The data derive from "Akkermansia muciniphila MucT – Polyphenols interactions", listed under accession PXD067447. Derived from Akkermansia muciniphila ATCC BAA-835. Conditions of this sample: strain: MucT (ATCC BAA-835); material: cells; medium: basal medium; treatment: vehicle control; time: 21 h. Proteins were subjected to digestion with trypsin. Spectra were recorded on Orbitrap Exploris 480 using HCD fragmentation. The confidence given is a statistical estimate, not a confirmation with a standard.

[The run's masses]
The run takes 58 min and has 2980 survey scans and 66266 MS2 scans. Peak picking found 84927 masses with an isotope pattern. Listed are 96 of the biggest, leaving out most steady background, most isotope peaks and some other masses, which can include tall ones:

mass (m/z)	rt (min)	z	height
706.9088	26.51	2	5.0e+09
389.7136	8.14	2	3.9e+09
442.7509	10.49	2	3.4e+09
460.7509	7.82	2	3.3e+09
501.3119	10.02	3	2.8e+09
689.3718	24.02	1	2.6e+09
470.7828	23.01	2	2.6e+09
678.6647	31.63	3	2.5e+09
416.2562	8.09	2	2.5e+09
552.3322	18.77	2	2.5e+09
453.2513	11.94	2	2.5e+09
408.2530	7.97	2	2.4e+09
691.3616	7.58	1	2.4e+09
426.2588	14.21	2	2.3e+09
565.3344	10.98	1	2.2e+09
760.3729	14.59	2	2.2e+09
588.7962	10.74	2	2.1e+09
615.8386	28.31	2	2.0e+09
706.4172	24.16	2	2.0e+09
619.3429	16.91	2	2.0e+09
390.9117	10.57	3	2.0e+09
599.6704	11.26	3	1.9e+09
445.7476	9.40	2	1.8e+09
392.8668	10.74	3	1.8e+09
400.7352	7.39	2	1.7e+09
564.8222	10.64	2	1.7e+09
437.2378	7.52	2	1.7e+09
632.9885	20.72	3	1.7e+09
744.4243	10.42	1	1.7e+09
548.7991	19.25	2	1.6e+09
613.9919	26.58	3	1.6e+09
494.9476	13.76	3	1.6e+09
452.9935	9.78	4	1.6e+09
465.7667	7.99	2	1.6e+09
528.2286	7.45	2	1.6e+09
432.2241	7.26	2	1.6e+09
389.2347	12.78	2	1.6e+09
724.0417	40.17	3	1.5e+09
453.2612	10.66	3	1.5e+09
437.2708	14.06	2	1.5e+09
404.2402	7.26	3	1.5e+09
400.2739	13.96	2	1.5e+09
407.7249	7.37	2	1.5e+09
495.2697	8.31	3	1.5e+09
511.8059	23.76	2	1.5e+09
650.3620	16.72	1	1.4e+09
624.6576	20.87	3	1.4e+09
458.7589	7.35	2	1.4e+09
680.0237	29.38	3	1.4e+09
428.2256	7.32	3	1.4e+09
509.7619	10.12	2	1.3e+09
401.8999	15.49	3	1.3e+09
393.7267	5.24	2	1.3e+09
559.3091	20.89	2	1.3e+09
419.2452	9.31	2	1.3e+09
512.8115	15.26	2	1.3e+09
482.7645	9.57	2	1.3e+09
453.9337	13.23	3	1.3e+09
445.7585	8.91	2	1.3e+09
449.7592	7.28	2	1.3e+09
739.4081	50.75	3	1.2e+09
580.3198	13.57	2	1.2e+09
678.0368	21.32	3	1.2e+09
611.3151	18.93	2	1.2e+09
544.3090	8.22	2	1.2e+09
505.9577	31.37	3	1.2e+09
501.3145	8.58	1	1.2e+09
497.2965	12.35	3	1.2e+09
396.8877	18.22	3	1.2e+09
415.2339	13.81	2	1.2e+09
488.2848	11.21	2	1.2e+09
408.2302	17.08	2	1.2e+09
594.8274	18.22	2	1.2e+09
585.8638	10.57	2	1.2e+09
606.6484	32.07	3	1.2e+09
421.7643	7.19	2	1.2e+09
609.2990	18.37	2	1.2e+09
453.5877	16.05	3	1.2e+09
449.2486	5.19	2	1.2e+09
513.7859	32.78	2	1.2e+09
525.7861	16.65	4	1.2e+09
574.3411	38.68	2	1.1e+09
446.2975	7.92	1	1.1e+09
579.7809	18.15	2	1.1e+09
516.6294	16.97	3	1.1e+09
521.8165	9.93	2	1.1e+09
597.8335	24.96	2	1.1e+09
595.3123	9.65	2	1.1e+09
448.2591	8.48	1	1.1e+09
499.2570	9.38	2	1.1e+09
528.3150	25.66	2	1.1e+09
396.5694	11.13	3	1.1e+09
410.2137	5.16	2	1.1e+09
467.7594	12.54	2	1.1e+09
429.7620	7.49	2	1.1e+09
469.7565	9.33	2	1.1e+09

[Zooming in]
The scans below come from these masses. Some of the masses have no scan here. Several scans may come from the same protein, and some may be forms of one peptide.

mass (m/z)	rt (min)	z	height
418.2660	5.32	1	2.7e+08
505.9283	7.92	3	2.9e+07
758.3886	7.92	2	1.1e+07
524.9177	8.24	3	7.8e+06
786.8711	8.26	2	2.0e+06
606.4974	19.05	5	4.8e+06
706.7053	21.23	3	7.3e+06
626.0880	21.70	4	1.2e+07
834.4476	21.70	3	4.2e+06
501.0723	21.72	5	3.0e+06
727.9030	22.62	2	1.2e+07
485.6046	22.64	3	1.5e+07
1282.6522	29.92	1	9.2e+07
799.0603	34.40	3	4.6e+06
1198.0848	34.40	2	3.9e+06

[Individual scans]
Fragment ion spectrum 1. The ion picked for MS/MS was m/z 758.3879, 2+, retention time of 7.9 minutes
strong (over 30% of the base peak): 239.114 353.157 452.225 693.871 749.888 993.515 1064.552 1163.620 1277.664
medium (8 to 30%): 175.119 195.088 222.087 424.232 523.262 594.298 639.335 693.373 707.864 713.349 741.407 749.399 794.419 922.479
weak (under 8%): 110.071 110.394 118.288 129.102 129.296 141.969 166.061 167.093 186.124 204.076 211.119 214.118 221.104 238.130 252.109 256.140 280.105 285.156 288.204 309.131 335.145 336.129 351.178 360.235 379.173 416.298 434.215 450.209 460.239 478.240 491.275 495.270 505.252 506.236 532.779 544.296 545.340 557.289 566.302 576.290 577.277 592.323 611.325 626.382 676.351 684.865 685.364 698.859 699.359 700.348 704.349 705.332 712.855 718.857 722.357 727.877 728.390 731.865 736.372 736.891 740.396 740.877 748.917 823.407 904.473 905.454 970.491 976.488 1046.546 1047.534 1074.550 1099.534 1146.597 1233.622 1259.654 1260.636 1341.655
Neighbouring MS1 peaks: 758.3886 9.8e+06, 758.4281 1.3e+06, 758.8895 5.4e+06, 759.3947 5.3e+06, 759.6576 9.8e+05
Potential peptides:
* THNVAAQTTTMGKR | confident
Annotation:
110.071 → immonium H
175.119 → y(1)
186.124 → internal GK
211.119 → a(2)
214.118 → internal NV
221.104 → b(2)-H2O
239.114 → b(2)
252.109 → internal HN
285.156 → internal NVA
335.145 → b(3)-H2O
336.129 → b(3)-NH3
351.178 → internal HNV
353.157 → b(3)
360.235 → y(3)
424.232 → a(4)
434.215 → b(4)-H2O
452.225 → b(4)
491.275 → y(4)
495.270 → a(5)
505.252 → b(5)-H2O
506.236 → b(5)-NH3
523.262 → b(5)
532.779 → y(10)^2
566.302 → a(6)
576.290 → b(6)-H2O
577.277 → b(6)-NH3
592.323 → y(5)
594.298 → b(6)
639.335 → y(12)^2
676.351 → y(6)-NH3
693.373 → y(6)
698.859 → y(13)-H2O^2
704.349 → b(7)-H2O
705.332 → b(7)-NH3
707.864 → y(13)^2
722.357 → b(7)
794.419 → y(7)
823.407 → b(8)
904.473 → y(8)-H2O
905.454 → y(8)-NH3
922.479 → y(8)
976.488 → y(9)-NH3
993.515 → y(9)
1046.546 → y(10)-H2O
1047.534 → y(10)-NH3
1064.552 → y(10)
1146.597 → y(11)-NH3
1163.620 → y(11)
1259.654 → y(12)-H2O
1260.636 → y(12)-NH3
1277.664 → y(12)
1341.655 → b(13)
Probable co-eluting peptide: KLGEERQEELRK [z=2] - y(3) 416.298, y(4) 545.340, b(5) 557.289, b(8) 970.491, b(9) 1099.534

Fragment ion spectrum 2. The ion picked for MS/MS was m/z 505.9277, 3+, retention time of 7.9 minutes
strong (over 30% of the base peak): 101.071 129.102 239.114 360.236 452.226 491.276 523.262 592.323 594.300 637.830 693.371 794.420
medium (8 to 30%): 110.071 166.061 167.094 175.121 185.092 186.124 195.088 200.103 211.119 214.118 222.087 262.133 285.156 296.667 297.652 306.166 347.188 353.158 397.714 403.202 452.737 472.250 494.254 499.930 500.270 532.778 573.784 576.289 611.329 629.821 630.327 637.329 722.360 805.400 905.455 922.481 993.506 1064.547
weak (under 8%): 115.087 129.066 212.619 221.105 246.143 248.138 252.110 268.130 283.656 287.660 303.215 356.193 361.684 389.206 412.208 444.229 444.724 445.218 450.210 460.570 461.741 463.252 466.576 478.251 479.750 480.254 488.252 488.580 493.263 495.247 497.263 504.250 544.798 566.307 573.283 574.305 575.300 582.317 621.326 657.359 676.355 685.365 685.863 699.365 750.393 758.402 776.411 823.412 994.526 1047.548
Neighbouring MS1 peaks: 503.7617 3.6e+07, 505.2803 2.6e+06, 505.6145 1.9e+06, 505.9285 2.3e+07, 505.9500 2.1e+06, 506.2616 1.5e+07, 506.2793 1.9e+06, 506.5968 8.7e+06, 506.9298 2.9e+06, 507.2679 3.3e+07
Same neutral mass as scan 1, in a different charge state and at about the same time. Shared peaks include that scan's y(4), y(5), y(6), y(7), y(8), y(9), y(10) and y(10)^2.
Potential peptides:
* THNVAAQTTTMGKR | confident
Annotation:
101.071 → immonium Q
110.071 → immonium H
175.121 → y(1)
186.124 → internal GK
200.103 → internal AQ
211.119 → a(2)
214.118 → internal NV
221.105 → b(2)-H2O
239.114 → b(2)
246.143 → y(4)^2
252.110 → internal HN
262.133 → b(5)^2
285.156 → internal NVA
287.660 → y(5)-H2O^2
296.667 → y(5)^2
297.652 → b(6)^2
303.215 → y(2)
347.188 → y(6)^2
353.158 → b(3)
356.193 → internal NVAA
360.236 → y(3)
361.684 → b(7)^2
389.206 → y(7)-NH3^2
397.714 → y(7)^2
403.202 → b(8)-H2O^2
412.208 → b(8)^2
452.226 → b(4)
452.737 → y(8)-H2O^2
461.741 → y(8)^2
488.252 → y(9)-H2O^2
491.276 → y(4)
497.263 → y(9)^2
499.930 → parent-H2O^3
504.250 → b(10)-H2O^2
523.262 → b(5)
532.778 → y(10)^2
566.307 → a(6)
574.305 → y(5)-H2O
575.300 → y(5)-NH3
576.289 → b(6)-H2O
582.317 → y(11)^2
592.323 → y(5)
594.300 → b(6)
630.327 → y(12)-H2O^2
676.355 → y(6)-NH3
693.371 → y(6)
722.360 → b(7)
776.411 → y(7)-H2O
794.420 → y(7)
805.400 → b(8)-H2O
823.412 → b(8)
905.455 → y(8)-NH3
922.481 → y(8)
993.506 → y(9)
1064.547 → y(10)

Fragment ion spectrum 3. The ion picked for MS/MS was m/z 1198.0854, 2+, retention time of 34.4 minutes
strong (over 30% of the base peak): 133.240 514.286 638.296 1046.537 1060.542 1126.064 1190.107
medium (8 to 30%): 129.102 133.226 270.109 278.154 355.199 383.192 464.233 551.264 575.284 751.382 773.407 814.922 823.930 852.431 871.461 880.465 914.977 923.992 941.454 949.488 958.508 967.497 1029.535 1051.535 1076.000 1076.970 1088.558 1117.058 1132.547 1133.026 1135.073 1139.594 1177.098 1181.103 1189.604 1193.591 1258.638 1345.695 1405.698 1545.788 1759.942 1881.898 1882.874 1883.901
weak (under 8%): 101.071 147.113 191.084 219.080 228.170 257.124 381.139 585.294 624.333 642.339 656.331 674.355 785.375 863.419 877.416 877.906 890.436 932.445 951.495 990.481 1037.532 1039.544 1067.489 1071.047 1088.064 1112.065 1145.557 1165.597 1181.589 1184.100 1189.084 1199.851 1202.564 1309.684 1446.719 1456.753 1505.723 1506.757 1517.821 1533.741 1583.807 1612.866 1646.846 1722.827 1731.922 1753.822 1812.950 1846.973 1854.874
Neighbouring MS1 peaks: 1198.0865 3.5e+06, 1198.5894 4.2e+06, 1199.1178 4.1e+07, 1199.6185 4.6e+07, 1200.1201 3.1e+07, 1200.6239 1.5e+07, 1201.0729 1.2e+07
Potential peptides:
* SMVKEVTDRFPDGAGYQPGDIL | confident
Annotation:
101.071 → immonium Q
191.084 → a(2)
219.080 → b(2)
270.109 → internal PDG
383.192 → internal PGDI
514.286 → y(5)
575.284 → b(5)
624.333 → y(6)-H2O
642.339 → y(6)
656.331 → b(6)-H2O
674.355 → b(6)
877.416 → b(16)^2
890.436 → b(8)
932.445 → b(17)-H2O^2
941.454 → b(17)^2
990.481 → y(10)
1046.537 → b(9)
1067.489 → b(20)-NH3^2
1076.000 → b(20)^2
1132.547 → b(21)^2
1145.557 → y(21)-H2O^2
1189.084 → parent-H2O^2
1193.591 → b(10)
1202.564 → y(12)
1405.698 → b(12)
1505.723 → y(14)
1533.741 → b(14)
1753.822 → b(16)
1881.898 → b(17)

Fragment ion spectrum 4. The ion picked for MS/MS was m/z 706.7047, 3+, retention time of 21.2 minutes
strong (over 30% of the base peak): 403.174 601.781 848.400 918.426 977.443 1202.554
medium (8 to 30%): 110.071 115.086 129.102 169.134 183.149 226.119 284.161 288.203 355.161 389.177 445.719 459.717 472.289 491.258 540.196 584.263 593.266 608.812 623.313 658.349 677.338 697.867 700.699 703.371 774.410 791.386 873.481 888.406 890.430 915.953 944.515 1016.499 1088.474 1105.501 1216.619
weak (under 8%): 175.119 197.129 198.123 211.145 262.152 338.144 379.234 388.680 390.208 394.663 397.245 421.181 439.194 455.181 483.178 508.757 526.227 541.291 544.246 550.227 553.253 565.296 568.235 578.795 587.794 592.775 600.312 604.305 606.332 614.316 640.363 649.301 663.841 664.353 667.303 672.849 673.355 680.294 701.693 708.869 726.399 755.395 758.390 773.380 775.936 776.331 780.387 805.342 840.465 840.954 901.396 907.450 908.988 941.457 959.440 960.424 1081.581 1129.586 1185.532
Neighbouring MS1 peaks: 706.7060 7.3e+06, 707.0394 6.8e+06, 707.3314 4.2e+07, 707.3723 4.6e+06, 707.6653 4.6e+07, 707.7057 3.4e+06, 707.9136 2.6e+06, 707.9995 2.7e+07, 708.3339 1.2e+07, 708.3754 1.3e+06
Potential peptides:
* ETAHEVIKEHAVAVSNDLR | confident
Annotation:
110.071 → immonium H
175.119 → y(1)
288.203 → y(2)
338.144 → internal AHE
421.181 → b(4)-H2O
439.194 → b(4)
541.291 → y(10)^2
550.227 → b(5)-H2O
568.235 → b(5)
578.795 → b(10)-H2O^2
587.794 → b(10)^2
604.305 → y(5)
614.316 → b(11)-H2O^2
623.313 → b(11)^2
649.301 → b(6)-H2O
663.841 → b(12)-H2O^2
667.303 → b(6)
672.849 → b(12)^2
673.355 → b(12)^2+i
700.699 → parent-H2O^3
703.371 → y(6)
726.399 → y(13)^2
774.410 → y(7)
775.936 → y(14)^2
780.387 → b(7)
840.465 → y(15)^2
873.481 → y(8)
907.450 → b(17)-NH3^2
908.988 → y(16)^2
915.953 → b(17)^2
944.515 → y(9)
1081.581 → y(10)

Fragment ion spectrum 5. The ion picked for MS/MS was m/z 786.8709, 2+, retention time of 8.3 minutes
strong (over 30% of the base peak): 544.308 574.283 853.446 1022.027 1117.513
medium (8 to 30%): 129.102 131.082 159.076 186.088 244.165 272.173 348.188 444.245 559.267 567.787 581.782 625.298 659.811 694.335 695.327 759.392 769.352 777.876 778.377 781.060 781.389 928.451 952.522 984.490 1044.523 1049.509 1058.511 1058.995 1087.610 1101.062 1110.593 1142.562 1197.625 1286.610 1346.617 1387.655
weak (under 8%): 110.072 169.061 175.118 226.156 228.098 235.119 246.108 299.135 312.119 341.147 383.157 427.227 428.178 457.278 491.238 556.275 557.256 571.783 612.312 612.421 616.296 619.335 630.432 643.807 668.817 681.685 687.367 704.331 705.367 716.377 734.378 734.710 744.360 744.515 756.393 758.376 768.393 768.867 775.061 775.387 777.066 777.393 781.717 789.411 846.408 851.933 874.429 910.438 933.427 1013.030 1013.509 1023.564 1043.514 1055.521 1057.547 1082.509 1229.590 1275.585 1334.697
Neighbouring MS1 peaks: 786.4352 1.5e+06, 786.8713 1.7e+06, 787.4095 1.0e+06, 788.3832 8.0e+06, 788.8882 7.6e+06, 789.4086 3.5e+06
Potential peptides:
* GQTGSSAMPHKMNAR | confident
Annotation:
110.072 → immonium H
169.061 → b(2)-NH3
175.118 → y(1)
186.088 → b(2)
427.227 → y(7)^2
491.238 → y(4)
571.783 → y(10)^2
619.335 → y(5)
643.807 → y(12)^2
694.335 → y(13)^2
756.393 → y(6)
777.876 → parent-H2O^2
778.377 → parent-H2O^2+i
853.446 → y(7)
984.490 → y(8)
1055.521 → y(9)
1082.509 → b(11)
1142.562 → y(10)
1229.590 → y(11)
1286.610 → y(12)
1387.655 → y(13)

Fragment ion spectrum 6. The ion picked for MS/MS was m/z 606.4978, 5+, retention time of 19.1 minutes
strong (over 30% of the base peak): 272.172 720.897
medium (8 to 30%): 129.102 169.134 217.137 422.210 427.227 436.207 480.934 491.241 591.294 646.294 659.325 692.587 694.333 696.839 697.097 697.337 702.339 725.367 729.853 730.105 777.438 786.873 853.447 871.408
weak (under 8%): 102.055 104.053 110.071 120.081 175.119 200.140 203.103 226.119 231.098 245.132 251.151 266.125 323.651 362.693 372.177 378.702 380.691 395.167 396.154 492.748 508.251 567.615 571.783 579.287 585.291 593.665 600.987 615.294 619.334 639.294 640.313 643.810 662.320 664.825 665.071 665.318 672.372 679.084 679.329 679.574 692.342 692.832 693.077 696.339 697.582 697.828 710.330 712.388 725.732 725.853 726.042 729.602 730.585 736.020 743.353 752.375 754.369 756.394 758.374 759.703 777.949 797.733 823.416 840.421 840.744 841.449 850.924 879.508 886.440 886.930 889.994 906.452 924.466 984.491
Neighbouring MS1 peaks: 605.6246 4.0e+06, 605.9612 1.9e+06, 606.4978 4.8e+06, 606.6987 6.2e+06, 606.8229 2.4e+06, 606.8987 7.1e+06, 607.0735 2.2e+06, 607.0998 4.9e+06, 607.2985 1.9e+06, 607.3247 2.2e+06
Compared with scan 5, the neutral mass is about 1455.73 Da heavier. Recurring here: scan 5's y(5), y(6), y(7), y(7)^2, y(8), y(10)^2, y(12)^2 and y(13)^2.
Potential peptides:
* LMAGHELATEGFAKGQTGSSAMPHKMNAR | confident
Annotation:
102.055 → immonium E
104.053 → immonium M
110.071 → immonium H
120.081 → immonium F
175.119 → y(1)
217.137 → a(2)
245.132 → b(2)
266.125 → internal AGH
378.702 → y(6)^2
395.167 → internal AGHE
427.227 → y(7)^2
491.241 → y(4)
492.748 → y(8)^2
567.615 → y(16)^3
571.783 → y(10)^2
591.294 → y(17)^3
615.294 → y(11)^2
619.334 → y(5)
639.294 → b(6)
640.313 → y(18)^3
643.810 → y(12)^2
659.325 → y(19)^3
664.825 → b(13)^2
694.333 → y(13)^2
702.339 → y(20)^3
736.020 → y(21)^3
752.375 → b(7)
756.394 → y(6)
759.703 → y(22)^3
786.873 → y(15)^2
823.416 → b(8)
850.924 → y(16)^2
853.447 → y(7)
886.440 → y(17)^2
906.452 → b(9)-H2O
924.466 → b(9)
984.491 → y(8)

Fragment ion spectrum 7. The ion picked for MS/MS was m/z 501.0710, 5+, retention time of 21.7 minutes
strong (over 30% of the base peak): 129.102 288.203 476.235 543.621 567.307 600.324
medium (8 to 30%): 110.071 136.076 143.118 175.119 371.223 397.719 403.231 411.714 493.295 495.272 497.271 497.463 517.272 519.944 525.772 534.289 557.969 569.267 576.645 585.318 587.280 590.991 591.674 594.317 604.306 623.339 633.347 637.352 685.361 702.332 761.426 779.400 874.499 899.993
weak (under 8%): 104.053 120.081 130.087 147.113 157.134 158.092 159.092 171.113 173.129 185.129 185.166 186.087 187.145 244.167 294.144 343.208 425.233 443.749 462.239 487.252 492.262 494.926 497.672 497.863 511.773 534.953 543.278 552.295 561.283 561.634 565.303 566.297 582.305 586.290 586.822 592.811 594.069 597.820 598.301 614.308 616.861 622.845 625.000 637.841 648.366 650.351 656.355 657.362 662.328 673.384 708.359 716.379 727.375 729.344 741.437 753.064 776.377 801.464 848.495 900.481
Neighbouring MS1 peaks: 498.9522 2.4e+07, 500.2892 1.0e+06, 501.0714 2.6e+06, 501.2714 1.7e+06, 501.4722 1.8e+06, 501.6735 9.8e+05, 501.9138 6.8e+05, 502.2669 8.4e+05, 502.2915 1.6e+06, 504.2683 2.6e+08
Compared with scan 4, this peptide measures about 383.23 Da heavier. Shared peaks include scan 4's y(1), y(2) and y(5).
Potential peptides:
* GIGRETAHEVIKEHAVAVSNDLR | confident
Annotation:
110.071 → immonium H
143.118 → a(2)
158.092 → y(1)-NH3
171.113 → b(2)
175.119 → y(1)
288.203 → y(2)
294.144 → y(5)-NH3^2
403.231 → y(3)
411.714 → b(8)^2
476.235 → b(9)^2
495.272 → b(5)-H2O
497.463 → parent-H2O^5
497.672 → parent-NH3^5
517.272 → y(4)
519.944 → b(14)^3
525.772 → b(10)^2
543.621 → b(15)^3
576.645 → b(16)^3
582.305 → b(11)^2
586.290 → y(5)-H2O
587.280 → y(5)-NH3
600.324 → b(17)^3
604.306 → y(5)
633.347 → b(18)^3
637.352 → b(12)-H2O^2
637.841 → b(12)-NH3^2
685.361 → b(7)
900.481 → y(16)-NH3^2

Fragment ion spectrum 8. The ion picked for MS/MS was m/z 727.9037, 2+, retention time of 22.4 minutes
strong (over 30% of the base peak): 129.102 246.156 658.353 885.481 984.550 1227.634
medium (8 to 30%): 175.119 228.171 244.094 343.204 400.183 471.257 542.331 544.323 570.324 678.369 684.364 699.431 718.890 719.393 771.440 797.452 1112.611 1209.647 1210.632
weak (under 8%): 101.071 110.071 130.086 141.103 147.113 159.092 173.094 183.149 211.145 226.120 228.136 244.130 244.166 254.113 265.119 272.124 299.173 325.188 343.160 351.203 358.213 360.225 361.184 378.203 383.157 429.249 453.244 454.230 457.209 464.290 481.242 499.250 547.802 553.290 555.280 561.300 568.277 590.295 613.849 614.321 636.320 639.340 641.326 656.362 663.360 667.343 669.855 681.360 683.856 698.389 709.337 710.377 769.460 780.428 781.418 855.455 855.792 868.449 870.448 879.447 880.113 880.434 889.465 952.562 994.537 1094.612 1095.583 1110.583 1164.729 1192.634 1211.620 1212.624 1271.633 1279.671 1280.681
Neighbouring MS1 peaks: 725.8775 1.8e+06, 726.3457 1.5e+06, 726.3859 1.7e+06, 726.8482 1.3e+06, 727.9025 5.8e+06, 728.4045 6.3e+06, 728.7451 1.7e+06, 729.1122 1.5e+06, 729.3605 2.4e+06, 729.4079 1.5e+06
Potential peptides:
* VKDQVNLPSIDAR | confident
Annotation:
101.071 → immonium Q
175.119 → y(1)
211.145 → b(2)-NH3
228.136 → internal QV
228.171 → b(2)
244.094 → internal DQ
244.130 → internal KD
246.156 → y(2)
325.188 → b(3)-H2O
343.160 → internal DQV
361.184 → y(3)
453.244 → b(4)-H2O
454.230 → b(4)-NH3
471.257 → b(4)
542.331 → a(5)
547.802 → y(10)-H2O^2
561.300 → y(5)
570.324 → b(5)
614.321 → y(11)^2
641.326 → y(6)-NH3
658.353 → y(6)
667.343 → b(6)-NH3
669.855 → y(12)-NH3^2
678.369 → y(12)^2
684.364 → b(6)
718.890 → parent-H2O^2
719.393 → parent-NH3^2
769.460 → a(7)
771.440 → y(7)
780.428 → b(7)-NH3
797.452 → b(7)
868.449 → y(8)-NH3
885.481 → y(8)
984.550 → y(9)
1094.612 → b(10)
1095.583 → y(10)-NH3
1112.611 → y(10)
1209.647 → b(11)
1227.634 → y(11)
1280.681 → b(12)

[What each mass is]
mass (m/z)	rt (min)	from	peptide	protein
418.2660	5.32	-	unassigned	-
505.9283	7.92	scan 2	THNVAAQTTTMGKR	Adenylosuccinate lyase (B2UNN8)
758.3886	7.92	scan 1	THNVAAQTTTMGKR	Adenylosuccinate lyase (B2UNN8)
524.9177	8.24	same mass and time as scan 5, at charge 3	GQTGSSAMPHKMNAR	Adenylosuccinate lyase (B2UNN8)
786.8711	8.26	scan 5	GQTGSSAMPHKMNAR	Adenylosuccinate lyase (B2UNN8)
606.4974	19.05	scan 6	LMAGHELATEGFAKGQTGSSAMPHKMNAR	Adenylosuccinate lyase (B2UNN8)
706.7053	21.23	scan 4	ETAHEVIKEHAVAVSNDLR	Adenylosuccinate lyase (B2UNN8)
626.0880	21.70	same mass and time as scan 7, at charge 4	GIGRETAHEVIKEHAVAVSNDLR	Adenylosuccinate lyase (B2UNN8)
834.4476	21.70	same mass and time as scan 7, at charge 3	GIGRETAHEVIKEHAVAVSNDLR	Adenylosuccinate lyase (B2UNN8)
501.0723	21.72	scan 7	GIGRETAHEVIKEHAVAVSNDLR	Adenylosuccinate lyase (B2UNN8)
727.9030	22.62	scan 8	VKDQVNLPSIDAR	Adenylosuccinate lyase (B2UNN8)
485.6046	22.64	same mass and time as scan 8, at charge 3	VKDQVNLPSIDAR	Adenylosuccinate lyase (B2UNN8)
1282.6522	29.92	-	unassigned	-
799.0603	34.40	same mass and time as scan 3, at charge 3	SMVKEVTDRFPDGAGYQPGDIL	Adenylosuccinate lyase (B2UNN8)
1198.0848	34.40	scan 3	SMVKEVTDRFPDGAGYQPGDIL	Adenylosuccinate lyase (B2UNN8)

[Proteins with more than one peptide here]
- Scans 1, 2, 3, 4, 5, 6, 7 and 8: 7 peptides of Adenylosuccinate lyase (Amuc_1941, B2UNN8). These scans cover residues 59-71, 147-160, 260-288, 382-404 and 453-474 of its 474 residues.